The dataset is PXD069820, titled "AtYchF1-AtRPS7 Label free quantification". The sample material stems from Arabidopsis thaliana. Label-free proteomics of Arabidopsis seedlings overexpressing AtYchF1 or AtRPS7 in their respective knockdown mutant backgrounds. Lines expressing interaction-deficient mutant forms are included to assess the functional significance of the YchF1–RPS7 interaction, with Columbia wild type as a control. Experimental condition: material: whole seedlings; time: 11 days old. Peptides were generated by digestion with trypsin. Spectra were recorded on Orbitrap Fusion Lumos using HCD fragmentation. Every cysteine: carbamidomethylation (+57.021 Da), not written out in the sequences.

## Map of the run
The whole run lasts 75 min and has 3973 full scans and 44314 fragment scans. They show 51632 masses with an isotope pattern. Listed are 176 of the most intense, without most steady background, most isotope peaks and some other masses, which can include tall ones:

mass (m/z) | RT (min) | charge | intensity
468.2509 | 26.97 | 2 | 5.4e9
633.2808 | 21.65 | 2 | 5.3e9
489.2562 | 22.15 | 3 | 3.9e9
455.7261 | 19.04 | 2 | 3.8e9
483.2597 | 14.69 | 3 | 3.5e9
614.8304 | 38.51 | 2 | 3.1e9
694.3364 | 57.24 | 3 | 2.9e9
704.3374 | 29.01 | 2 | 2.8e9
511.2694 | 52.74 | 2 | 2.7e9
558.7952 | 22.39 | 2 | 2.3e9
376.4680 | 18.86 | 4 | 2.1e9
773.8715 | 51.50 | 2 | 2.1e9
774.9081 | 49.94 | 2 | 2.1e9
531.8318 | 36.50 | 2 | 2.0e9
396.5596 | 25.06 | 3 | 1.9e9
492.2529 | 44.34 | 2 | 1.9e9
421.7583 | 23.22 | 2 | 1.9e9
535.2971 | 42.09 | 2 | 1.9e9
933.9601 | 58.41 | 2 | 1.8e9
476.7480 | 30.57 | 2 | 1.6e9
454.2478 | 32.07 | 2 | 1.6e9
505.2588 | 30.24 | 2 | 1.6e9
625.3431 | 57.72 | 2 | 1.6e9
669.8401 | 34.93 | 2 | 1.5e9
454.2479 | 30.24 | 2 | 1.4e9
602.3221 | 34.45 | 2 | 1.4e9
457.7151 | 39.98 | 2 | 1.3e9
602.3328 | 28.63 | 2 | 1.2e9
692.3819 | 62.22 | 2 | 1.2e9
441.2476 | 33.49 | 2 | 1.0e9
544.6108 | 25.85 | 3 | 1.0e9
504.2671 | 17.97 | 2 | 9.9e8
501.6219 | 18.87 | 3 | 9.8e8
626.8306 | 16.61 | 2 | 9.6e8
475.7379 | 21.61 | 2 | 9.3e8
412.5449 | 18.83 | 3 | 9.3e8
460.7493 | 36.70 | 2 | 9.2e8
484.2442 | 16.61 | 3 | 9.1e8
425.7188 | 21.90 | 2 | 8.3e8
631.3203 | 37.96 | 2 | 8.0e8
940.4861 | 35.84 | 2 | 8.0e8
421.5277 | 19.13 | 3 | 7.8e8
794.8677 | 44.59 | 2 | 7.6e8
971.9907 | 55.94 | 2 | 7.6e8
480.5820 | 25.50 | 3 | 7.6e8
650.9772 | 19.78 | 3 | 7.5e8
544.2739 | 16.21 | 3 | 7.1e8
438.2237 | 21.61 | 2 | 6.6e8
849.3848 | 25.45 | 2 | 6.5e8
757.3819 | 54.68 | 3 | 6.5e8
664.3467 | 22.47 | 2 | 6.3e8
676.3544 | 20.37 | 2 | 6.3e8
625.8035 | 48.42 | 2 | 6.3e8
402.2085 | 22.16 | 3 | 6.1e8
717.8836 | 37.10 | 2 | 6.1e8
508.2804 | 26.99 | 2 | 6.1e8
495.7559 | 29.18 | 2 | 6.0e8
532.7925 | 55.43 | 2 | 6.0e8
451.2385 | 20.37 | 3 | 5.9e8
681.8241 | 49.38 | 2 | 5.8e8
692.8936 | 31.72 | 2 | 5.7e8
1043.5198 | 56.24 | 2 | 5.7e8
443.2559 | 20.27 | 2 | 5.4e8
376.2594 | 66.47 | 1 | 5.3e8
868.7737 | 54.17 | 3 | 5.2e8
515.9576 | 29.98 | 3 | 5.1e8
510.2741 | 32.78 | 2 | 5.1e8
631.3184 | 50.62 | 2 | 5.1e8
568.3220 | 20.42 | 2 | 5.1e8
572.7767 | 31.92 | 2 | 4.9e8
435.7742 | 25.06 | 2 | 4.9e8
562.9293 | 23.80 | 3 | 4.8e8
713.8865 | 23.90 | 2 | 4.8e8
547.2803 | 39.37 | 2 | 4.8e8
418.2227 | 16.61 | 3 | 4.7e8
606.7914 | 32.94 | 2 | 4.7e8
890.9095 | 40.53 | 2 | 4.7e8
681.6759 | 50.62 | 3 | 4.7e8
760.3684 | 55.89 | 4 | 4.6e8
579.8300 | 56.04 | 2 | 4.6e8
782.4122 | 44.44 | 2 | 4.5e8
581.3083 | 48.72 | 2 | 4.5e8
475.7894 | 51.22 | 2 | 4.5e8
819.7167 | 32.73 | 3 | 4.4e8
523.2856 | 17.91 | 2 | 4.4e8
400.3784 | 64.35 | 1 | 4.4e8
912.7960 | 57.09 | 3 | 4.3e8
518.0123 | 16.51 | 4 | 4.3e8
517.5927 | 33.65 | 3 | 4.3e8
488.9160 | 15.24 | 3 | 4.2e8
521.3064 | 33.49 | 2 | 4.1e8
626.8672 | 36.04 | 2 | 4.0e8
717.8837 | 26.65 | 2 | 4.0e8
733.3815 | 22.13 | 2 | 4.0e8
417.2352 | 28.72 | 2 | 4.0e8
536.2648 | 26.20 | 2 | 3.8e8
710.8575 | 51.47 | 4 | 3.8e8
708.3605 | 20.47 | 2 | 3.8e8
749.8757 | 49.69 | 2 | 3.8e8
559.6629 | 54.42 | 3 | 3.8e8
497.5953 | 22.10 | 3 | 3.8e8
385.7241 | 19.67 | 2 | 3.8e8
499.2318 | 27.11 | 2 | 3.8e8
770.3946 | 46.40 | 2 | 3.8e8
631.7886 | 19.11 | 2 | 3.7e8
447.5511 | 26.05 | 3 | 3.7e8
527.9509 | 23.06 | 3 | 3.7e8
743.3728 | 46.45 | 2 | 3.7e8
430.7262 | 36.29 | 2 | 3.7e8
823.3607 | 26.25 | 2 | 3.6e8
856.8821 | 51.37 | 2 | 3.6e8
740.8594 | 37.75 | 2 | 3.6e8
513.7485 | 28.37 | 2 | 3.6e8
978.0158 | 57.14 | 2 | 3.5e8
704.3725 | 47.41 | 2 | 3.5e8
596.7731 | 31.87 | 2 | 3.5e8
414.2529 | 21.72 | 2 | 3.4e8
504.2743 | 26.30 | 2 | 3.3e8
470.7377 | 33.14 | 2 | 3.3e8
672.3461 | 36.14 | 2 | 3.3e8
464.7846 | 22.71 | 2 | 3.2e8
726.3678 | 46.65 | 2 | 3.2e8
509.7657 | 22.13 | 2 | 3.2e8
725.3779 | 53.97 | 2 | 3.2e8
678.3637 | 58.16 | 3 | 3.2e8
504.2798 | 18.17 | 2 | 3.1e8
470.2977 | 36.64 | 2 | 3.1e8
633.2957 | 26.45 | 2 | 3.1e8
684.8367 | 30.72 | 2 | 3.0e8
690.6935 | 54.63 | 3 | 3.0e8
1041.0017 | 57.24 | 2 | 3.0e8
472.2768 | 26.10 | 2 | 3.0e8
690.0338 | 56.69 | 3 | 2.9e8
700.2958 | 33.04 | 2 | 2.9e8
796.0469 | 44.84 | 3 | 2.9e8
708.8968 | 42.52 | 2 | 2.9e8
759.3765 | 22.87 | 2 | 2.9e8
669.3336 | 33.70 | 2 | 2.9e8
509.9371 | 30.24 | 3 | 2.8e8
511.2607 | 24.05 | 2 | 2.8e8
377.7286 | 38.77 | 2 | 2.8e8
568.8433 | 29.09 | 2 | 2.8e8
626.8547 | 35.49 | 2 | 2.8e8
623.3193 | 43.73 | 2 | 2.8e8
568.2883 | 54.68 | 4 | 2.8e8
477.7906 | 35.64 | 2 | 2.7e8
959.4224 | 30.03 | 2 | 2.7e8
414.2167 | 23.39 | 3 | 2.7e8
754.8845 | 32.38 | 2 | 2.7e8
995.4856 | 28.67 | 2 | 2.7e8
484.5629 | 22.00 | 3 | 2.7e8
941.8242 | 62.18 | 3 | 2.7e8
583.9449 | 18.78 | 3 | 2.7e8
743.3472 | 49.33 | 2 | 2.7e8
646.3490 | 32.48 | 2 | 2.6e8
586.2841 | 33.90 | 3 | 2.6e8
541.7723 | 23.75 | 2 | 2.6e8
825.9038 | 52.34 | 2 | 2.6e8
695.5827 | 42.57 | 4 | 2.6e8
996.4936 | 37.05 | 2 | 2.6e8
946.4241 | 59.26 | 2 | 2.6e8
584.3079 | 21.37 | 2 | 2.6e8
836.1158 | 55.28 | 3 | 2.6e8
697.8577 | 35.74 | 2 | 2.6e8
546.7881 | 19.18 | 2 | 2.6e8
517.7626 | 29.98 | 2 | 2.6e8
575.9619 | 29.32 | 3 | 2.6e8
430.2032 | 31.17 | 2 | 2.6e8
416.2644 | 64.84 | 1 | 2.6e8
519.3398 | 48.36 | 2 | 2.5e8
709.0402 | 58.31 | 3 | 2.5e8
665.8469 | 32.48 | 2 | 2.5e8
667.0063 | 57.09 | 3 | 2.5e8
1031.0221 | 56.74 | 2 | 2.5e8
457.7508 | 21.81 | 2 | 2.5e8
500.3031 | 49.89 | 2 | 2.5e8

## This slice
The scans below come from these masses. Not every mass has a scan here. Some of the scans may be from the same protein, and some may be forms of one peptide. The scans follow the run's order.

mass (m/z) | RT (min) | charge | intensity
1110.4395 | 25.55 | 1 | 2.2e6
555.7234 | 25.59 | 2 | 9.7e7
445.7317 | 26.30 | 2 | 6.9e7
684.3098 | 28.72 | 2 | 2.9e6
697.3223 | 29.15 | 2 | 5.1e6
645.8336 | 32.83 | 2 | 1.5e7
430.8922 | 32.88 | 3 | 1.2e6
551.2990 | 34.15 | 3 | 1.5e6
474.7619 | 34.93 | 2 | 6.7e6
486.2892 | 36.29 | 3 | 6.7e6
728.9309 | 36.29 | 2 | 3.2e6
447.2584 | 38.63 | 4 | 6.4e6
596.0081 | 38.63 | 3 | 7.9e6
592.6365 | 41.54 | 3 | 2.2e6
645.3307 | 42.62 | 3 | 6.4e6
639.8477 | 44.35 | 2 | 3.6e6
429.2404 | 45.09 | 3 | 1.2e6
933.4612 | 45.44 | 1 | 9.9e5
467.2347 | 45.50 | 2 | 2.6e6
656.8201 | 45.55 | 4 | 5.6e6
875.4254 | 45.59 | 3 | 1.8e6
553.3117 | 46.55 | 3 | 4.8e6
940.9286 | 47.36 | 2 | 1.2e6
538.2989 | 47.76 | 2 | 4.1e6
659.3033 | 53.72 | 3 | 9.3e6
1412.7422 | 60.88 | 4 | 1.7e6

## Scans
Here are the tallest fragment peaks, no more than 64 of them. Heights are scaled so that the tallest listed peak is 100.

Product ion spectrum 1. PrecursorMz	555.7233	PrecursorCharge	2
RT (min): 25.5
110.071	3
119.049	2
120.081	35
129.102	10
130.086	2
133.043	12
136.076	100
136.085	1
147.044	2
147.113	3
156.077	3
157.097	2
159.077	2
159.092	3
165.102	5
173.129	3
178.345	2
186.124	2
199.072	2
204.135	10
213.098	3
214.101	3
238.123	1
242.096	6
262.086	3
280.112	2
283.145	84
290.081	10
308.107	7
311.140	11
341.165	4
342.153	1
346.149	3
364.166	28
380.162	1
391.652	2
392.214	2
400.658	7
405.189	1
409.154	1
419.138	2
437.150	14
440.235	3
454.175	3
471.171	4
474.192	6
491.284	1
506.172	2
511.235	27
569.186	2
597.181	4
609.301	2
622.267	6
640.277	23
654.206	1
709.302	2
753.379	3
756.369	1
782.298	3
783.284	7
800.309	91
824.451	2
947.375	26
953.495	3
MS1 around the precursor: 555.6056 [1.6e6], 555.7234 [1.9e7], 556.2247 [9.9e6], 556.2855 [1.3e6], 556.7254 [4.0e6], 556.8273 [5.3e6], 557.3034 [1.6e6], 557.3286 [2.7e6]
Fragment ions: 147.113 y1 +K | 204.135 y2 +G | 364.166 y3 +C | 511.235 y4 +F | 640.277 y5 +E | 800.309 y6 +C | 400.658 y6^2 | 947.375 y7 +F | 474.192 y7^2 | 311.140 b2 +YF | 471.171 b3 +C | 129.102 y1-18 | 130.086 y1-17 | 186.124 y2-18 | 622.267 y5-18 | 782.298 y6-18 | 783.284 y6-17 | 391.652 y6-18^2 | 283.145 a2 | 262.086 CE-28 internal | 280.112 FC-28 internal | 290.081 CE internal | 308.107 FC internal | 419.138 FCE-18 internal | 437.150 FCE internal | 597.181 CEFC internal | 120.081 Imm-F | 133.043 Imm-C(cam) | 136.076 Imm-Y
Shortlist: {"YFCEFCGK": "99%"}
Protein: Large ribosomal subunit protein eL43y (RPL37AC, Q8RXU5) (or a close relative)

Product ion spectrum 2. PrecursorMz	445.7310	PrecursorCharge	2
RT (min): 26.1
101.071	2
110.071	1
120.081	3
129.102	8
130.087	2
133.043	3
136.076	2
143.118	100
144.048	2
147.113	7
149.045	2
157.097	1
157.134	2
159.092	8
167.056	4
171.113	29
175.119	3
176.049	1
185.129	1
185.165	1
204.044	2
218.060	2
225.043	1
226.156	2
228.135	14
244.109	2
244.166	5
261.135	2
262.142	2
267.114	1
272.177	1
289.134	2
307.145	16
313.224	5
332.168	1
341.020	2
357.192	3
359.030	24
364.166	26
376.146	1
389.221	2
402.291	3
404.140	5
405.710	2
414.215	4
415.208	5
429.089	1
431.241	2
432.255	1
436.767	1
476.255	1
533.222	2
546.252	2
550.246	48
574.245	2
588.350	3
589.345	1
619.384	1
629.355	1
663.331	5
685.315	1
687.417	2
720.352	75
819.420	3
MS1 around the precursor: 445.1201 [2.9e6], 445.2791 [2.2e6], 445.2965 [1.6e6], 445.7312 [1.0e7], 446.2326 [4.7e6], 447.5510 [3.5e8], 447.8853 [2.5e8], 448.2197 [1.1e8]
Fragment ions: 147.113 y1 +K | 307.145 y2 +C | 364.166 y3 +G | 550.246 y4 +W | 663.331 y5 +I | 332.168 y5^2 | 720.352 y6 +G | 819.420 y7 +V | 171.113 b2 +AV | 228.135 b3 +G | 129.102 y1-18 | 130.087 y1-17 | 289.134 y2-18 | 533.222 y4-17 | 267.114 y4-17^2 | 143.118 a2 | 157.097 VG internal | 218.060 GC internal | 244.109 WG internal | 357.192 GIW internal | 404.140 WGC internal | 414.215 GIWG internal | 133.043 Imm-C(cam) | 159.092 Imm-W
Shortlist: {"AVGIWGCK": "99%"}
Protein: Large ribosomal subunit protein eL43y (RPL37AC, Q8RXU5)

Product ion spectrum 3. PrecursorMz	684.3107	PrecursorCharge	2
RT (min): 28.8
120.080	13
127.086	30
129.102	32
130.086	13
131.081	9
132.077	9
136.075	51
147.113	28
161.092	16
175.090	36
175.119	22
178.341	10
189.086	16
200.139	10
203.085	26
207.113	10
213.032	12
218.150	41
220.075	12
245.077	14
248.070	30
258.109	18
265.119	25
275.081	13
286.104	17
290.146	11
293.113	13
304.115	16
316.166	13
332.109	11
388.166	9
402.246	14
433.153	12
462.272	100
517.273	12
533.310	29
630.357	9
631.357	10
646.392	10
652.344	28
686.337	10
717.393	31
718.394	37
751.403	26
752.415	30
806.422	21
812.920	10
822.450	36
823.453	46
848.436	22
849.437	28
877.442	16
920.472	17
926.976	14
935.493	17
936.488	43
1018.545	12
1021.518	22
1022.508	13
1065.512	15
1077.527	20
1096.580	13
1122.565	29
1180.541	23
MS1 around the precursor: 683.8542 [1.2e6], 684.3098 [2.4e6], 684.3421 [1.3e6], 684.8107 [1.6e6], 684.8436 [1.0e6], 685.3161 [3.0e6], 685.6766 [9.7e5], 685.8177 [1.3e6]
Fragment ions: 175.119 y1 +R | 402.246 y3 +NL | 517.273 y4 +D | 630.357 y5 +I | 717.393 y6 +S | 848.436 y7 +M | 189.086 b2 +TS | 304.115 b3 +D | 433.153 b4 +E | 286.104 b3-18 | 161.092 a2
Shortlist: {"TSDESMSIDNLR": "90%"}
Protein: Glutamate NMDA receptor subunit epsilon-1, putative (DUF3598) (BFA1, F4J1U2)

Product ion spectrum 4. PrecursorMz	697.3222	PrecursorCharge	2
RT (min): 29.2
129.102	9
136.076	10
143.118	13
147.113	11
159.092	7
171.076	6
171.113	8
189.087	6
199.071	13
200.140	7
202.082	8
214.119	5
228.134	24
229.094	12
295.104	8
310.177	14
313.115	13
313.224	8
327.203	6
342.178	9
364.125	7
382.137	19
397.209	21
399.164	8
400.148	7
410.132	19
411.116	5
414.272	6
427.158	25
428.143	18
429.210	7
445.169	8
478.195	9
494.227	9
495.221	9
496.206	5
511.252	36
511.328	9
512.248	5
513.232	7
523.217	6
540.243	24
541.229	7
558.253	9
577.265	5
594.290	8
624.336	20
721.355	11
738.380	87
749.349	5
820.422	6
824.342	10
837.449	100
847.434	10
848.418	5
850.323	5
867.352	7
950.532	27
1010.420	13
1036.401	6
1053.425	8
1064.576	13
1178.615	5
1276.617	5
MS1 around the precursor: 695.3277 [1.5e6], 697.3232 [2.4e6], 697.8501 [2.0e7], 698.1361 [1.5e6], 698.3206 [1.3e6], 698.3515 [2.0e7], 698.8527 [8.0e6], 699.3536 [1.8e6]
Fragment ions: 147.113 y1 +K | 867.352 y7 | 1053.425 y8 +W | 171.113 b2 +AV | 228.134 b3 +G | 129.102 y1-18 | 850.323 y7-17 | 1036.401 y8-17 | 143.118 a2 | 200.140 a3 | 159.092 Imm-W
Shortlist: {"AVGIWGCK(carb)DCGK": "40%"}
Protein: Large ribosomal subunit protein eL43y (RPL37AC, Q8RXU5), if the peptide is right

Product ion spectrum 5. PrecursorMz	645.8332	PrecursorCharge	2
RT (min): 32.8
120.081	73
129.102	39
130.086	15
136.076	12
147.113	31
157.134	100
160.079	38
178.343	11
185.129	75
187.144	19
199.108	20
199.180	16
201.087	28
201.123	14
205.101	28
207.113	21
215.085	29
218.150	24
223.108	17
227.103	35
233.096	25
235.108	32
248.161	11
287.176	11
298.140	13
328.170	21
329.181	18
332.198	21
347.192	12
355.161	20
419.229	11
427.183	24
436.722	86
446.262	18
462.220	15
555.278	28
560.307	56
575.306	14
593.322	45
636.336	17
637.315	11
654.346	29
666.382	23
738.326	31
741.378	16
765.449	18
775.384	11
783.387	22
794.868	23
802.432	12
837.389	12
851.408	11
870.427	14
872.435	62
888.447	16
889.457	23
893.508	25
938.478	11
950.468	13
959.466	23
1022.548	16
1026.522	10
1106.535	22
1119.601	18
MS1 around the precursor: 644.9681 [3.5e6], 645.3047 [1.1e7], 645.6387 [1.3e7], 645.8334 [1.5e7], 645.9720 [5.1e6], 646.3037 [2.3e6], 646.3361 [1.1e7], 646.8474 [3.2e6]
Fragment ions: 446.262 y4 | 575.306 y5 +E | 775.384 y7 +EA | 872.435 y8 +P | 436.722 y8^2 | 959.466 y9 +S | 1106.535 y10 +F | 185.129 b2 +AI | 332.198 b3 +F | 419.229 b4 +S | 201.087 y2-18 | 157.134 a2 | 637.315 p-17^2 | 298.140 PEA internal | 329.181 AEK internal | 427.183 PEAE internal | 555.278 PEAEK internal | 654.346 PEAEKV internal | 120.081 Imm-F
Shortlist: {"AIFSPEAEKVEA": "98%"}
Protein: UMP-CMP kinase 3 (UMK3, O04905)
Apparently also in the isolation window: MTIISDSCHSGGLIDEAK, 3+, precursor 645.30. Ions: 147.113 y1 | 218.150 y2 | 233.096 b2 | 347.192 y3 | 462.220 y4 | 802.432 y8 | 1026.522 y10

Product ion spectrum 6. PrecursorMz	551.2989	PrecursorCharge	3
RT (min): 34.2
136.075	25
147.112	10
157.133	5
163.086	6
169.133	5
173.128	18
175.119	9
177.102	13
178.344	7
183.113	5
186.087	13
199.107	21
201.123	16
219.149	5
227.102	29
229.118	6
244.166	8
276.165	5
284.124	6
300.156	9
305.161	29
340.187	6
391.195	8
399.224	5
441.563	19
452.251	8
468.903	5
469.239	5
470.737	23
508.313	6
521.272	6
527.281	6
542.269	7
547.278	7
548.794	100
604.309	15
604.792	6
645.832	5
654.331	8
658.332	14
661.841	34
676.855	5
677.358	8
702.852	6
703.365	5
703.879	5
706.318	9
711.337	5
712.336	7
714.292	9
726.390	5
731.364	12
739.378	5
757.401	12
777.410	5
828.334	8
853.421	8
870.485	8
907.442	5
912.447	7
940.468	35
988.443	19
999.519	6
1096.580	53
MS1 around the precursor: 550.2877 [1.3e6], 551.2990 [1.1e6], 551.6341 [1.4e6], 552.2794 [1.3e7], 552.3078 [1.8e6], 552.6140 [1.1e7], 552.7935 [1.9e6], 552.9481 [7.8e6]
Fragment ions: 175.119 y1 +R | 940.468 y8 | 470.737 y8^2 | 527.281 y9^2 +I | 676.855 y12^2 +DLA | 726.390 y13^2 +V | 201.123 b2 +VT | 739.378 b14^2 | 183.113 b2-18 | 173.128 a2
Shortlist: {"VTVDLAIPCEKPGPR": "90%"}
Protein: Mitogen-activated protein kinase (AT9943_LOCUS17673, A0A7G2F3G2)
Apparently also in the isolation window: AGGFPEPEIVHYNPK, 3+, precursor 552.28. Ions: 147.112 y1 | 186.087 b3 | 244.166 y2 | 521.272 y4 | 658.332 y5 | 757.401 y6 | 870.485 y7 | 1096.580 y9

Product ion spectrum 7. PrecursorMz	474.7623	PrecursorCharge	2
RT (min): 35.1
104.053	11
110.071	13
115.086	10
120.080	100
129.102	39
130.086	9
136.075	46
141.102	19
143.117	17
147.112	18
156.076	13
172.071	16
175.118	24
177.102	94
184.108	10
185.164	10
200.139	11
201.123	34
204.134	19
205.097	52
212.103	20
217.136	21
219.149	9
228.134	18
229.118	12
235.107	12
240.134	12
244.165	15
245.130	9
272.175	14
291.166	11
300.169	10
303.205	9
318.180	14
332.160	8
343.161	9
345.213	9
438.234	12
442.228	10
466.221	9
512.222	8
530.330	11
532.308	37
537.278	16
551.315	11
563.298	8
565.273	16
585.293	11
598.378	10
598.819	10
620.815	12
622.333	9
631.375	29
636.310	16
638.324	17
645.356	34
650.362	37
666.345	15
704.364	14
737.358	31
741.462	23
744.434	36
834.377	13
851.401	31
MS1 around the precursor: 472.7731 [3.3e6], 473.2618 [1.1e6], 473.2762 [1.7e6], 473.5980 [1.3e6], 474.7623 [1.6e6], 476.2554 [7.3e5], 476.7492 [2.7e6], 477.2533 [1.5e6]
Fragment ions: 147.112 y1 +K | 204.134 y2 +G | 303.205 y3 +V | 530.330 y5 +LN | 645.356 y6 +D | 744.434 y7 +V | 205.097 b2 +GF | 129.102 y1-18 | 130.086 y1-17 | 177.102 a2 | 343.161 DLN internal | 442.228 VDLN internal | 120.080 Imm-F
Shortlist: {"GFVDLNVGK": "99%"}
Protein: Glutamate NMDA receptor subunit epsilon-1, putative (DUF3598) (BFA1, F4J1U2)

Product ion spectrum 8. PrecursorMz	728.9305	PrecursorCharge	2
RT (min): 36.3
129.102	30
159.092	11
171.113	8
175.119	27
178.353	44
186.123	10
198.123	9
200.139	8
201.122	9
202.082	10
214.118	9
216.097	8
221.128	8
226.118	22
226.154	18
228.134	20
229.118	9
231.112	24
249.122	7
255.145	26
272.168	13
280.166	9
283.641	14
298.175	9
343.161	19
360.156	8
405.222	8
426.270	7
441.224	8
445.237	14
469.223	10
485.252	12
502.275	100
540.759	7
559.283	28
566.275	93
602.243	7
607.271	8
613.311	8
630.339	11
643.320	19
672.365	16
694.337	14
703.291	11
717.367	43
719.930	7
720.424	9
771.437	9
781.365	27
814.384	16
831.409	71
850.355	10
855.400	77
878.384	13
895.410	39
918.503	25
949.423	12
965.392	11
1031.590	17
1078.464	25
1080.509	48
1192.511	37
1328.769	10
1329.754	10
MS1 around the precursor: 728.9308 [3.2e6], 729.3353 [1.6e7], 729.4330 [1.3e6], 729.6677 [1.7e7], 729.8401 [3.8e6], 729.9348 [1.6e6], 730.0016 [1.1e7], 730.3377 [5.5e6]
Fragment ions: 445.237 y5 | 559.283 y7 +GG | 672.365 y8 +L | 771.437 y9 +V | 918.503 y10 +F | 1031.590 y11 +I | 1328.769 y14 +PTV | 226.154 b2 +KP | 426.270 b4 +TV | 129.102 y1-18 | 186.123 y2-18 | 719.930 p-18^2 | 720.424 p-17^2
Shortlist: {"KPTVIFVLGGPGSGK": "90%"}
Protein: UMP-CMP kinase 3 (UMK3, O04905)

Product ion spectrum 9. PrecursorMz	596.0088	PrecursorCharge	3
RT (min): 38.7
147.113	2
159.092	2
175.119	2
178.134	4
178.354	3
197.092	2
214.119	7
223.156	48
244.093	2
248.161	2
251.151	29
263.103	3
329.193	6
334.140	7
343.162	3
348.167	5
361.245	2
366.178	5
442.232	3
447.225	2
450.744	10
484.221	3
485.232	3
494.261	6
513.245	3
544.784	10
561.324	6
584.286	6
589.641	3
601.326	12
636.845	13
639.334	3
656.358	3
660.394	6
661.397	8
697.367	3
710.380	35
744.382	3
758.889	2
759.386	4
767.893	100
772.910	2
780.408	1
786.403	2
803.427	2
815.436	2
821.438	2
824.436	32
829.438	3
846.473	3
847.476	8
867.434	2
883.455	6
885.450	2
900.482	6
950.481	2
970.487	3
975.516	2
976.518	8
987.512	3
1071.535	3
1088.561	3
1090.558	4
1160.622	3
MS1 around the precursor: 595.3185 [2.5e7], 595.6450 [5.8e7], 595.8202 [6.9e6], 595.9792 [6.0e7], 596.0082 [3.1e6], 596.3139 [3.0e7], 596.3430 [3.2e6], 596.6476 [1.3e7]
Fragment ions: 147.113 y1 +K | 821.438 y7 | 950.481 y8 +E | 1160.622 y10 +PI | 772.910 y14^2 | 803.427 y7-18
Shortlist: {"KINAAKPIEAVFEEVK": "70%"}
Protein: UMP-CMP kinase 3 (UMK3, O04905), if the peptide is right
Apparently also in the isolation window: HIDFALTSPFGGGRPGR, 3+, precursor 595.65. Ions: 175.119 y1 | 251.151 b2 | 329.193 y3 | 366.178 b3 | 513.245 b4 | 584.286 b5 | 656.358 y7 | 697.367 b6 | 885.450 b8 | 900.482 y9 | 987.512 y10 | 1088.561 y11

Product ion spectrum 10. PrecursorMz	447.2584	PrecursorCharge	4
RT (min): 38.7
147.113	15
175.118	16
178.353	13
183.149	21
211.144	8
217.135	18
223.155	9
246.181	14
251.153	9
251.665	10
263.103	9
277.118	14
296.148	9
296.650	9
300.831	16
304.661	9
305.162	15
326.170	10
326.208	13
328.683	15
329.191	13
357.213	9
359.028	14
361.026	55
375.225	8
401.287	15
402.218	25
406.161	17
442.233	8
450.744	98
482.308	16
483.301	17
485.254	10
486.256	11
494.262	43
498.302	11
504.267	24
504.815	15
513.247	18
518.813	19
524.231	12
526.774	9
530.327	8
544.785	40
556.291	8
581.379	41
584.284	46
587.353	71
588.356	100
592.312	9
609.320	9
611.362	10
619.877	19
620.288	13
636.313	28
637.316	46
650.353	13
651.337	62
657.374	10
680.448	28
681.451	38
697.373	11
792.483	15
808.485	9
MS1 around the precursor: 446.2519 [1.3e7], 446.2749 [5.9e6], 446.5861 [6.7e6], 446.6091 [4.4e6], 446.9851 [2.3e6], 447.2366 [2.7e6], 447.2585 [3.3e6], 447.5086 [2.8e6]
Fragment ions: 147.113 y1 +K | 246.181 y2 +V | 375.225 y3 +E | 504.267 y4 +E | 651.337 y5 +F | 326.170 y5^2 | 498.302 b5 | 483.301 b9^2 | 518.813 b10^2 +A | 357.213 y3-18 | 486.256 y4-18 | 402.218 y7-18^2
Shortlist: {"KINAAKPIEAVFEEVK": "99%"}
Protein: UMP-CMP kinase 3 (UMK3, O04905)
Apparently also in the isolation window: HIDFALTSPFGGGRPGR, 4+, precursor 446.99. Ions: 175.118 y1 | 251.153 b2 | 329.191 y3 | 513.247 b4 | 584.284 b5 | 697.373 b6

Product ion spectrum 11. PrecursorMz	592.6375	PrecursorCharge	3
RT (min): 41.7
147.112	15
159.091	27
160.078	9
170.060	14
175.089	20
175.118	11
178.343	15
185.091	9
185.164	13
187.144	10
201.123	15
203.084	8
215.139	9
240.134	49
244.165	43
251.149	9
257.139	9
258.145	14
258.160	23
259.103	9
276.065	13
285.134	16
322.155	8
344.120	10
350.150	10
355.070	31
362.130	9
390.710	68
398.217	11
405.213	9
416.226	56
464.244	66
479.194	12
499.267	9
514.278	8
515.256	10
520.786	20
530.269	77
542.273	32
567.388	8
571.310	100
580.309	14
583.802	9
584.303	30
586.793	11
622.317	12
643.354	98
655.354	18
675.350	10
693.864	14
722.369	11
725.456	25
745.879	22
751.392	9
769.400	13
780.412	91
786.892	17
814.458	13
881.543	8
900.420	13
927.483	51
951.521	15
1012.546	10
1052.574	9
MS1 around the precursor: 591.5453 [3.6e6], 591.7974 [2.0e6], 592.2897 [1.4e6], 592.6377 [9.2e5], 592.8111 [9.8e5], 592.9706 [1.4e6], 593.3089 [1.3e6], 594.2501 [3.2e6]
Fragment ions: 175.118 y1 +R | 416.226 y4 +PSG | 530.269 y5 +N | 643.354 y6 +L | 780.412 y7 +H | 390.710 y7^2 | 927.483 y8 +F | 464.244 y8^2 | 520.786 y9^2 +I | 571.310 y10^2 +T | 398.217 y4-18 | 185.091 PS internal | 187.144 TI-28 internal | 215.139 TI internal | 251.149 HL internal | 257.139 FH-28 internal | 285.134 FH internal | 499.267 TIFH internal
Shortlist: {"YLDDKTIFHLNPSGR": "90%"}
Protein: S-adenosylmethionine synthase 2 (SAM2, P17562)

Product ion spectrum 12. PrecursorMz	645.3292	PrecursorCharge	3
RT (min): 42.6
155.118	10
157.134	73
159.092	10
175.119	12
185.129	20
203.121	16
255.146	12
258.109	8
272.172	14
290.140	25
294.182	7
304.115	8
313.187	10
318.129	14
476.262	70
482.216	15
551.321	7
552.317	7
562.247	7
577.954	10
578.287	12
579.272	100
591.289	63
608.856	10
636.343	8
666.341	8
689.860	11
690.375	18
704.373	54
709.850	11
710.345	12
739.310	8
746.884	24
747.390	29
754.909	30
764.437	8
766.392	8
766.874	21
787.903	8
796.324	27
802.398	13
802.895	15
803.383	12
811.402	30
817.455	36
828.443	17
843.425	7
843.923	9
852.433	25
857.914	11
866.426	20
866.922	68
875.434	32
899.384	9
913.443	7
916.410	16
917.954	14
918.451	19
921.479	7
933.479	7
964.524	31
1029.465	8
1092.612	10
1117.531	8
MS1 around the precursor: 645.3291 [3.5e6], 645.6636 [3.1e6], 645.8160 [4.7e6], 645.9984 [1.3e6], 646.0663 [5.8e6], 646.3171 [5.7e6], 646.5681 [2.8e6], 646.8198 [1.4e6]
Fragment ions: 175.119 y1 +R | 272.172 y2 +P | 476.262 y4 +GF | 591.289 y5 +D | 704.373 y6 +I | 817.455 y7 +L | 964.524 y8 +F | 1092.612 y9 +K | 689.860 y12^2 +GND | 746.884 y13^2 +N | 811.402 y14^2 +E | 875.434 y15^2 +Q | 185.129 b2 +AI | 313.187 b3 +Q | 1117.531 b10 | 255.146 y2-17 | 802.398 y14-18^2 | 802.895 y14-17^2 | 866.426 y15-18^2 | 866.922 y15-17^2 | 157.134 a2 | 258.109 QE internal | 747.390 y13^2 iso1
Shortlist: {"AIQENGNDKFLIDGFPR": "99%"}
Protein: UMP-CMP kinase 3 (UMK3, O04905)
Apparently also in the isolation window: VGPRPEKPIEIYEFEGCPFCR, 4+, precursor 645.81. Ions: 482.216 y3 | 579.272 y4 | 636.343 b6 | 764.437 b7 | 796.324 y6

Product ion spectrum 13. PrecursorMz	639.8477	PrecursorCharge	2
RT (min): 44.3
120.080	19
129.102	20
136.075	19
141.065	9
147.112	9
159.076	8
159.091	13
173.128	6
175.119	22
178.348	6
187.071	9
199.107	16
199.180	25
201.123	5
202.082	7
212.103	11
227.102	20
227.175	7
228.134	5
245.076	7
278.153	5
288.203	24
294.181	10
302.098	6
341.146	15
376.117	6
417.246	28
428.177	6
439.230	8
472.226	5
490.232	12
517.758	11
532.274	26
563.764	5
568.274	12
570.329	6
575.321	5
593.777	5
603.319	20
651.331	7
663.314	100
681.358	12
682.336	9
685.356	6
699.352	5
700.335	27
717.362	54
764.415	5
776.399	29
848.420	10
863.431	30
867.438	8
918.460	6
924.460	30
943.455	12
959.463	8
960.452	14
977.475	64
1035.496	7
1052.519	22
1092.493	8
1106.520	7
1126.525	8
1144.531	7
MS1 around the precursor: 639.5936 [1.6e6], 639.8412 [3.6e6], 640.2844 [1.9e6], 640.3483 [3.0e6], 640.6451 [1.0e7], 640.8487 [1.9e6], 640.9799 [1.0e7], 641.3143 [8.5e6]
Fragment ions: 175.119 y1 +R | 439.230 y3 +TY | 568.274 y4 +E | 681.358 y5 +I | 867.438 y6 +W | 924.460 y7 +G | 1052.519 y8 +Q | 227.175 b2 +LI | 1035.496 y8-17 | 517.758 y8-18^2 | 199.180 a2 | 136.075 Imm-Y | 159.091 Imm-W
Shortlist: {"LIQGWIETYR": "99%"}
Protein: 2-oxoglutarate dehydrogenase, mitochondrial (AT9943_LOCUS23167, A0A7G2FPY4)
Apparently also in the isolation window: ADDEYDYLFK, 2+, precursor 639.78. Ions: 147.112 y1 | 187.071 b2 | 294.181 y2 | 302.098 b3 | 570.329 y4 | 685.356 y5 | 848.420 y6 | 1092.493 y8

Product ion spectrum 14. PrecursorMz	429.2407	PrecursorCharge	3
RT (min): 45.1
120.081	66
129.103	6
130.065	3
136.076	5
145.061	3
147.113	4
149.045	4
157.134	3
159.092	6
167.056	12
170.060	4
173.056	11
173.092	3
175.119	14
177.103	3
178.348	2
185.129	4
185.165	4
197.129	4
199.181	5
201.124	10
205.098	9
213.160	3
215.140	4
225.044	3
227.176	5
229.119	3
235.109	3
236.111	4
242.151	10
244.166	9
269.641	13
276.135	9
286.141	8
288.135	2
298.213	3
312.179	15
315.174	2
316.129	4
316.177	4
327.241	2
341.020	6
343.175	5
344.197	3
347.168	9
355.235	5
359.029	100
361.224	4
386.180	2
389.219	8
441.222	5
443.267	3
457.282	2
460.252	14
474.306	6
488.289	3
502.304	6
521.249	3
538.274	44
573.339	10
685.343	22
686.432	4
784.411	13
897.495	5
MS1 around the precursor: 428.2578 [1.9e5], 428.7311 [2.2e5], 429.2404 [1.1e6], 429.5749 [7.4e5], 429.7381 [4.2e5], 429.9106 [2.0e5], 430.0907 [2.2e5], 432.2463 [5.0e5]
Fragment ions: 175.119 y1 +R | 312.179 y2 +H | 441.222 y3 +E | 538.274 y4 +P | 269.641 y4^2 | 685.343 y5 +F | 343.175 y5^2 | 784.411 y6 +V | 897.495 y7 +L | 205.098 b2 +FG | 276.135 b3 +A | 389.219 b4 +L | 502.304 b5 +L | 521.249 y4-17 | 177.103 a2 | 361.224 a4 | 474.306 a5 | 157.134 AL-28 internal | 185.129 AL internal | 185.165 LV-28 internal | 199.181 LL-28 internal | 213.160 LV internal | 227.176 LL internal | 242.151 GAL internal | 298.213 ALL internal | 344.197 VFP internal | 355.235 GALL internal | 457.282 LVFP internal | 120.081 Imm-F
Shortlist: {"FGALLVFPEHR": "99%"}
Protein: 2-oxoglutarate dehydrogenase, mitochondrial (AT9943_LOCUS23167, A0A7G2FPY4)

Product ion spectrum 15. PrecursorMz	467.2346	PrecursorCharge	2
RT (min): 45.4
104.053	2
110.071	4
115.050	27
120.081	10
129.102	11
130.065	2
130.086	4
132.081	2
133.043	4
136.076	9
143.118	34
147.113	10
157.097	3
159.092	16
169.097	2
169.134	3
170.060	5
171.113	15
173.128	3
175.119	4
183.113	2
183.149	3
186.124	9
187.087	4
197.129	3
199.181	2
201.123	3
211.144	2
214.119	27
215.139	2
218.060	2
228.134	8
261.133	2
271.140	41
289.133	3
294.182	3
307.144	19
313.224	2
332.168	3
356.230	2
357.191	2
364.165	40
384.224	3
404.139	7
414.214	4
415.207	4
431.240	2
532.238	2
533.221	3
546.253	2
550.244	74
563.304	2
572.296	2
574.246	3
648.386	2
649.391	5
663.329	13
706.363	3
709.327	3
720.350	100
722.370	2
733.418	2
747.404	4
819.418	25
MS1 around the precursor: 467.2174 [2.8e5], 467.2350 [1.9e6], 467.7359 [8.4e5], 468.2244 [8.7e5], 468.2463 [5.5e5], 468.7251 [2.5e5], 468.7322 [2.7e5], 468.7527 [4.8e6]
Against scan 2, the neutral mass is about 43.01 Da heavier. Shared peaks include that scan's y1, y2, y3, y4, y5, y5^2, y6 and y7. Shifted by that mass: scan 2's b2 to 214.119, b3 to 271.140.
Fragment ions: 147.113 y1 +K | 307.144 y2 +C | 364.165 y3 +G | 550.244 y4 +W | 663.329 y5 +I | 332.168 y5^2 | 720.350 y6 +G | 819.418 y7 +V | 115.050 b1 +(carb)-A | 214.119 b2 +V | 271.140 b3 +G | 384.224 b4 +I | 129.102 y1-18 | 130.086 y1-17 | 289.133 y2-18 | 532.238 y4-18 | 533.221 y4-17 | 186.124 a2 | 356.230 a4 | 143.118 GI-28 internal | 157.097 VG internal | 171.113 GI internal | 218.060 GC internal | 357.191 GIW internal | 404.139 WGC internal | 414.214 GIWG internal | 133.043 Imm-C(cam) | 159.092 Imm-W
Shortlist: {"(carb)-AVGIWGCK": "90%"}
Protein: Large ribosomal subunit protein eL43y (RPL37AC, Q8RXU5)

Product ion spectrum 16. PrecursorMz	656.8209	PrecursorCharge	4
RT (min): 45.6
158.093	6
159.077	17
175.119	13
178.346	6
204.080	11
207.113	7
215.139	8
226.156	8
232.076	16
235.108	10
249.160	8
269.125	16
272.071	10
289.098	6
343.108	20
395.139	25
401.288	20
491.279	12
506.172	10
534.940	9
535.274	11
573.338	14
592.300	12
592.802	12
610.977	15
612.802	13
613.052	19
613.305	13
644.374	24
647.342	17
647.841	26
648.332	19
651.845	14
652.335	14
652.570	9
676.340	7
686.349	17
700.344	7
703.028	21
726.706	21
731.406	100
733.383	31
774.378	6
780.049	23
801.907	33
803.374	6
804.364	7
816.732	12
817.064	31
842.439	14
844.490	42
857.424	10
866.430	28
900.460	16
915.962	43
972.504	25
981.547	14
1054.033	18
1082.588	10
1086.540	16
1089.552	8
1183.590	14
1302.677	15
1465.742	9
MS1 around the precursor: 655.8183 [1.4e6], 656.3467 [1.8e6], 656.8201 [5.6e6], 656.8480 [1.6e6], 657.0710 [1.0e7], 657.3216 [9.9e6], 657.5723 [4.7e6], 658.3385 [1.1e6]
Fragment ions: 175.119 y1 +R | 401.288 y3 +LL | 573.338 y5 +GD | 644.374 y6 +A | 731.406 y7 +S | 844.490 y8 +L | 981.547 y9 +H | 491.279 y9^2 | 1082.588 y10 +T | 1302.677 y12 +GY | 651.845 y12^2 | 1465.742 y13 +Y | 733.383 y13^2 | 801.907 y14^2 +H | 534.940 y14^3 | 866.430 y15^2 +E | 915.962 y16^2 +V | 610.977 y16^3 | 972.504 y17^2 +I | 1054.033 y18^2 +Y | 703.028 y18^3 | 1089.552 y19^2 +A | 726.706 y19^3 | 780.049 y20^3 +C | 159.077 b2 +GT | 158.093 y1-17 | 857.424 y15-18^2 | 269.125 b3-18 | 652.570 p-17^4 | 204.080 CA-28 internal | 207.113 AY-28 internal | 232.076 CA internal | 235.108 AY internal | 289.098 QC internal | 395.139 CAY internal | 535.274 y14^3 iso1
Shortlist: {"GTQCAYIVEHYGYTHLSAGDLLR": "99%"}
Protein: UMP-CMP kinase 3 (UMK3, O04905)
Apparently also in the isolation window: KPWSLSFSFGR, 2+, precursor 656.35. Ions: 226.156 b2 | 700.344 y6 | 900.460 y8 | 1086.540 y9 | 1183.590 y10

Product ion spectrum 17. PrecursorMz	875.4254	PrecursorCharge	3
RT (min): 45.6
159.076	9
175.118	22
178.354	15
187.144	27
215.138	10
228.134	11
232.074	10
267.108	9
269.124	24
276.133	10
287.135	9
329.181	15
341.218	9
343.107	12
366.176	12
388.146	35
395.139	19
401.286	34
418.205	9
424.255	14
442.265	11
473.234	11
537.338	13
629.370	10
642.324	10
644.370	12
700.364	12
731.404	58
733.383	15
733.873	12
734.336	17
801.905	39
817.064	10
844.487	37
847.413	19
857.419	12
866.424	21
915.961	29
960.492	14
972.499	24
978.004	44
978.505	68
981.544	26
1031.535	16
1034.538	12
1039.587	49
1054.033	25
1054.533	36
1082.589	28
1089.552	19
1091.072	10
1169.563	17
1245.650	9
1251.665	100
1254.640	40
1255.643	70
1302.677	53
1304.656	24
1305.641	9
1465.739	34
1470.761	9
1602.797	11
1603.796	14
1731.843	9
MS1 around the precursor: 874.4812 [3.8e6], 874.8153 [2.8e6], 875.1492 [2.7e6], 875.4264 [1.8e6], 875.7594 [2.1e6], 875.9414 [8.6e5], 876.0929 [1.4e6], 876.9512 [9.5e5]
The same neutral mass as scan 16, at another charge and at about the same time. Shared peaks include that scan's y12, y13, y14^2, y15^2, y16^2, y17^2, y18^2 and y19^2.
Fragment ions: 175.118 y1 +R | 401.286 y3 +LL | 644.370 y6 +AGD | 731.404 y7 +S | 844.487 y8 +L | 981.544 y9 +H | 1082.589 y10 +T | 1245.650 y11 +Y | 1302.677 y12 +G | 1465.739 y13 +Y | 1602.797 y14 +H | 801.905 y14^2 | 1731.843 y15 +E | 866.424 y15^2 | 915.961 y16^2 +V | 972.499 y17^2 +I | 1054.033 y18^2 +Y | 1089.552 y19^2 +A | 1169.563 y20^2 +C | 159.076 b2 +GT | 287.135 b3 +Q | 857.419 y15-18^2 | 269.124 b3-18 | 232.074 CA internal | 267.108 EH internal | 366.176 VEH internal | 395.139 CAY internal | 1054.533 y18^2 iso1 | 1603.796 y14 iso1
Shortlist: {"GTQCAYIVEHYGYTHLSAGDLLR": "99%"}
Protein: UMP-CMP kinase 3 (UMK3, O04905)
Apparently also in the isolation window: TLGGILLPSTAQSKPQGGEVVAVGEGR, 3+, precursor 874.48. Ions: 215.138 b2 | 329.181 b4 | 418.205 y4 | 442.265 b5 | 1254.640 y13

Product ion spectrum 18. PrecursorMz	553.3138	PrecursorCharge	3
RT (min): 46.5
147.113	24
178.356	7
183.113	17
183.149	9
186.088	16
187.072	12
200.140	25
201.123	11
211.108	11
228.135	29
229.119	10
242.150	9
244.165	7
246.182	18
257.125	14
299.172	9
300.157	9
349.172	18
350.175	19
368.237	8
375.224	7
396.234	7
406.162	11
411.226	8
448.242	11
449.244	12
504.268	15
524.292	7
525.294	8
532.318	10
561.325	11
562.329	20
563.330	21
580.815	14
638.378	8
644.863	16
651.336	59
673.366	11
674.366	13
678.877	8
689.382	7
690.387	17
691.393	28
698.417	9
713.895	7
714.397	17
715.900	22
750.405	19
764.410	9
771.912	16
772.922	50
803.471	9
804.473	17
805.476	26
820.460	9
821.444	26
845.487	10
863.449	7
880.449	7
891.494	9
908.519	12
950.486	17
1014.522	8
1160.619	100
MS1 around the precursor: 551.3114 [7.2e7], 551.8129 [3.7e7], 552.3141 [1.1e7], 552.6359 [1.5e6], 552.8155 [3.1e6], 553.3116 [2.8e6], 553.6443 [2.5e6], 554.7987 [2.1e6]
Relative to scan 10, this peptide measures about 128.08 Da lighter. The peaks in common include scan 10's y1, y2, y3, y4 and y5.
Fragment ions: 147.113 y1 +K | 246.182 y2 +V | 375.224 y3 +E | 504.268 y4 +E | 651.336 y5 +F | 750.405 y6 +V | 821.444 y7 +A | 411.226 y7^2 | 950.486 y8 +E | 1160.619 y10 +PI | 580.815 y10^2 | 644.863 y11^2 +K | 715.900 y13^2 +AA | 772.922 y14^2 +N | 228.135 b2 +IN | 299.172 b3 +A | 908.519 b9 | 764.410 y14-17^2 | 211.108 b2-17 | 820.460 b8-17 | 891.494 b9-17 | 200.140 a2 | 186.088 NA internal | 201.123 EV-28 internal | 229.119 EV internal | 257.125 NAA internal | 300.157 EAV internal | 406.162 FEE internal
Shortlist: {"INAAKPIEAVFEEVK": "90%"}
Protein: UMP-CMP kinase 3 (UMK3, O04905)

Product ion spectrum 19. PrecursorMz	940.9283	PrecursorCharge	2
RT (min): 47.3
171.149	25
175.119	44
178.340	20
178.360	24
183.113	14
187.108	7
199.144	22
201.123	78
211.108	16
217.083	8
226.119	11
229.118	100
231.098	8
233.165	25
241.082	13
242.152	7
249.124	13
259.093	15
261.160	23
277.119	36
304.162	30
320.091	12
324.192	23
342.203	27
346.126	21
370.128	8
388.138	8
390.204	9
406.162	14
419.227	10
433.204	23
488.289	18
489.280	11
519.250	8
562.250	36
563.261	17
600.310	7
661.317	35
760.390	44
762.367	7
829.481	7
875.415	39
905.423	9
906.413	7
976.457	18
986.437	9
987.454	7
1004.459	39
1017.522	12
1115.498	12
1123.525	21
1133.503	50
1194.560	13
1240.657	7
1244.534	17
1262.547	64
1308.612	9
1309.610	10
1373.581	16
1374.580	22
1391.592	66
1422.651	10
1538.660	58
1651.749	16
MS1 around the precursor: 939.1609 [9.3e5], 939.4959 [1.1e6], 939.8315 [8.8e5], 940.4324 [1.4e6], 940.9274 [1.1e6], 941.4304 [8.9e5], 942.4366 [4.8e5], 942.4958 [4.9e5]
Fragment ions: 175.119 y1 +R | 304.162 y2 +E | 433.204 y3 +E | 562.250 y4 +E | 661.317 y5 +V | 760.390 y6 +V | 875.415 y7 +D | 1004.459 y8 +E | 1133.503 y9 +E | 1262.547 y10 +E | 1391.592 y11 +E | 1538.660 y12 +F | 1651.749 y13 +L | 229.118 b2 +EV | 342.203 b3 +L | 489.280 b4 +F | 986.437 y8-18 | 1115.498 y9-18 | 1244.534 y10-18 | 1373.581 y11-18 | 1374.580 y11-17 | 211.108 b2-18 | 324.192 b3-18 | 600.310 b5-18 | 201.123 a2 | 171.149 VV-28 internal | 199.144 VV internal | 231.098 EE-28 internal | 233.165 LF-28 internal | 241.082 EE-18 internal | 249.124 FE-28 internal | 259.093 EE internal | 261.160 LF internal | 277.119 FE internal | 370.128 EEE-18 internal | 388.138 EEE internal | 390.204 LFE internal | 406.162 FEE internal | 519.250 LFEE internal
Shortlist: {"EVLFEEEEDVVEEER with an M+1 precursor": "90%"}

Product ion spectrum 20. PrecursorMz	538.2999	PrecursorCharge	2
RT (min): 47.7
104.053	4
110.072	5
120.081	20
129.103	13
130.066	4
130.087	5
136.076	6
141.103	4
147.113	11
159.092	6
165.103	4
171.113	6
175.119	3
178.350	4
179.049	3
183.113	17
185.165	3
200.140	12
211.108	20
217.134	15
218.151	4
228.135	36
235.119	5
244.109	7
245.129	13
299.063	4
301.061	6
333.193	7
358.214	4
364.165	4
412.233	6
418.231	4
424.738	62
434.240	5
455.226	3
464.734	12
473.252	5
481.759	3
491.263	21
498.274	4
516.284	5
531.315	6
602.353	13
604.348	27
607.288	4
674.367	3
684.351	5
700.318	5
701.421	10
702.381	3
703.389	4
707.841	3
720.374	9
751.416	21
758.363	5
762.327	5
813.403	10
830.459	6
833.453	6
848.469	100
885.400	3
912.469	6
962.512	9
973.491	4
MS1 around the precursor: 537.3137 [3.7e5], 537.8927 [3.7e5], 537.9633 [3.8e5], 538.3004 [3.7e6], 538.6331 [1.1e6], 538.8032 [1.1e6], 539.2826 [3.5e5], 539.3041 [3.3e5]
Fragment ions: 147.113 y1 +K | 333.193 y2 +W | 434.240 y3 +T | 491.263 y4 +G | 604.348 y5 +L | 751.416 y6 +F | 848.469 y7 +P | 424.738 y7^2 | 962.512 y8 +N | 481.759 y8^2 | 228.135 b2 +IN | 129.103 y1-18 | 130.087 y1-17 | 473.252 y4-18 | 830.459 y7-18 | 211.108 b2-17 | 455.226 b4-17 | 912.469 b8-17 | 200.140 a2 | 171.113 LG internal | 217.134 PF-28 internal | 245.129 PF internal | 358.214 PFL internal | 516.284 PFLGT internal | 120.081 Imm-F | 159.092 Imm-W
Shortlist: {"INPFLGTWK": "99%"}
Protein: Glutamate NMDA receptor subunit epsilon-1, putative (DUF3598) (BFA1, F4J1U2)

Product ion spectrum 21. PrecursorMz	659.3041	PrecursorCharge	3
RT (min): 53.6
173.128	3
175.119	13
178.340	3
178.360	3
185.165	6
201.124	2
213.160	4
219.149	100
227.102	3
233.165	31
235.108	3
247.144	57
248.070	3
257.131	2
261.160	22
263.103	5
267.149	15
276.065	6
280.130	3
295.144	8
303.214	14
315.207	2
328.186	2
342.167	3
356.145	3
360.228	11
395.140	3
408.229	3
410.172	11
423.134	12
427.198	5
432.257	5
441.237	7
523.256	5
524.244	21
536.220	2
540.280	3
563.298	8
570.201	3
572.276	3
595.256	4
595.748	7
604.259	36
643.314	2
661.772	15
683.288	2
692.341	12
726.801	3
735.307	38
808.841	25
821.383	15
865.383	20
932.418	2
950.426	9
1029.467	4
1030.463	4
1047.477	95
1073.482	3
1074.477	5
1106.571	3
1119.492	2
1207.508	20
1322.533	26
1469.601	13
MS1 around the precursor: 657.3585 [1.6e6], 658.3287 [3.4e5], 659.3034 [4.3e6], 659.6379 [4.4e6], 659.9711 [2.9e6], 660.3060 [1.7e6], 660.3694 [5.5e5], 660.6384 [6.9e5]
Fragment ions: 175.119 y1 +R | 303.214 y2 +K | 432.257 y3 +E | 563.298 y4 +M | 692.341 y5 +E | 821.383 y6 +E | 950.426 y7 +E | 1047.477 y8 +P | 524.244 y8^2 | 1207.508 y9 +C | 604.259 y9^2 | 1322.533 y10 +D | 661.772 y10^2 | 1469.601 y11 +F | 735.307 y11^2 | 808.841 y12^2 +F | 865.383 y13^2 +L | 247.144 b2 +FV | 360.228 b3 +L | 932.418 y7-18 | 1029.467 y8-18 | 595.256 y9-18^2 | 595.748 y9-17^2 | 219.149 a2 | 185.165 VL-28 internal | 213.160 VL internal | 227.102 PE internal | 233.165 LF-28 internal | 235.108 FD-28 internal | 248.070 DC-28 internal | 261.160 LF internal | 263.103 FD internal | 267.149 FF-28 internal | 276.065 DC internal | 295.144 FF internal | 356.145 PEE internal | 408.229 LFF internal | 410.172 FFD internal | 423.134 FDC internal | 523.256 LFFD internal | 570.201 FFDC internal | 1030.463 y8-18 iso1
Shortlist: {"FVLFFDCPEEEMEKR": "99%"}
Protein: UMP-CMP kinase 3 (UMK3, O04905)

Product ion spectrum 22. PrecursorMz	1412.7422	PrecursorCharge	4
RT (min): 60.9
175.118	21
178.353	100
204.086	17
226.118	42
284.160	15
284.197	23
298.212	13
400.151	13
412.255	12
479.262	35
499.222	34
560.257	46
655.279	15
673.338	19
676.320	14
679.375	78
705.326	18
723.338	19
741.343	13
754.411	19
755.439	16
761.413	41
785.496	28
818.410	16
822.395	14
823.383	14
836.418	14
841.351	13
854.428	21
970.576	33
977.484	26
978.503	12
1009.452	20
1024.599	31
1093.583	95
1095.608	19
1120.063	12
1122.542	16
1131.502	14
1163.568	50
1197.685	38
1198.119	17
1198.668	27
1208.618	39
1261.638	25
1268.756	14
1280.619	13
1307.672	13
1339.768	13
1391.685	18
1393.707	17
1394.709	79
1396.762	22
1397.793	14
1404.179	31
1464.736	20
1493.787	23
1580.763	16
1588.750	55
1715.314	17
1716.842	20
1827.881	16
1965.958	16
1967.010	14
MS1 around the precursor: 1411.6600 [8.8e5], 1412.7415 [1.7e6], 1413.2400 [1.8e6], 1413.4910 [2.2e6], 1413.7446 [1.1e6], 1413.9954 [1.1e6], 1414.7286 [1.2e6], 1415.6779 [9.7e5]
Fragment ions: no ion series assigned
Shortlist: unidentified

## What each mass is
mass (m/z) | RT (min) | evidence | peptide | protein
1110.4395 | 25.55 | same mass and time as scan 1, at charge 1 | YFCEFCGK | RPL37AC (or a close relative)
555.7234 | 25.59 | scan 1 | YFCEFCGK | RPL37AC (or a close relative)
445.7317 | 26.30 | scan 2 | AVGIWGCK | RPL37AC
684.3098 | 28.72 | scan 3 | TSDESMSIDNLR | BFA1
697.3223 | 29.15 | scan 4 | AVGIWGCK(carb)DCGK (only a guess) | RPL37AC, if the peptide is right
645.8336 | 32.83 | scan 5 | AIFSPEAEKVEA | UMK3
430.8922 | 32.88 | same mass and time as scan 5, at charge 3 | AIFSPEAEKVEA | UMK3
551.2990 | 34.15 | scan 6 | VTVDLAIPCEKPGPR | Mitogen-activated protein kinase (A0A7G2F3G2)
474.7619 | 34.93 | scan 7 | GFVDLNVGK | BFA1
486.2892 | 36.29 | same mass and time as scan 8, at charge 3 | KPTVIFVLGGPGSGK | UMK3
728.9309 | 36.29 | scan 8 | KPTVIFVLGGPGSGK | UMK3
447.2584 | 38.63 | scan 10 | KINAAKPIEAVFEEVK | UMK3
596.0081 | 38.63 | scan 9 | KINAAKPIEAVFEEVK (uncertain) | UMK3, if the peptide is right
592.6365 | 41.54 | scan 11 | YLDDKTIFHLNPSGR | SAM2
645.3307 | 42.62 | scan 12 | AIQENGNDKFLIDGFPR | UMK3
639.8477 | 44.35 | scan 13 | LIQGWIETYR | 2-oxoglutarate dehydrogenase, mitochondrial (A0A7G2FPY4)
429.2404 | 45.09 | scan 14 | FGALLVFPEHR | 2-oxoglutarate dehydrogenase, mitochondrial (A0A7G2FPY4)
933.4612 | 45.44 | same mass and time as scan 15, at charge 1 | (carb)-AVGIWGCK | RPL37AC
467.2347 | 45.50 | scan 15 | (carb)-AVGIWGCK | RPL37AC
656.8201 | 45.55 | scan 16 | GTQCAYIVEHYGYTHLSAGDLLR | UMK3
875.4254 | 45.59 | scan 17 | GTQCAYIVEHYGYTHLSAGDLLR | UMK3
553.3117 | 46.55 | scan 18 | INAAKPIEAVFEEVK | UMK3
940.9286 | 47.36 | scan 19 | EVLFEEEEDVVEEER with an M+1 precursor | -
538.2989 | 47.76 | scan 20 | INPFLGTWK | BFA1
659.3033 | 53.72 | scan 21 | FVLFFDCPEEEMEKR | UMK3
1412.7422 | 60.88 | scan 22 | unknown | -

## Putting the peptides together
- Scans 1, 2 and 15: 2 peptides of Large ribosomal subunit protein eL43y (RPL37AC, Q8RXU5). These scans cover residues 37-44 and 51-58 of its 92 residues. 1 of the peptides could also come from a close relative. Scan 4 may belong here too.
- Scans 3, 7 and 20: 3 peptides of Glutamate NMDA receptor subunit epsilon-1, putative (DUF3598) (BFA1, F4J1U2). These scans cover residues 52-72 and 258-266 of its 396 residues.
- Scans 5, 8, 10, 12, 16, 17, 18 and 21: 7 peptides of UMP-CMP kinase 3 (UMK3, O04905). These scans cover residues 13-50, 85-101, 119-133 and 175-202 of its 202 residues. Scan 9 may belong here too.
- Scans 13 and 14: 2 peptides of 2-oxoglutarate dehydrogenase, mitochondrial (AT9943_LOCUS23167, A0A7G2FPY4). These scans cover residues 1107-1117 and 1474-1483 of its 1497 residues.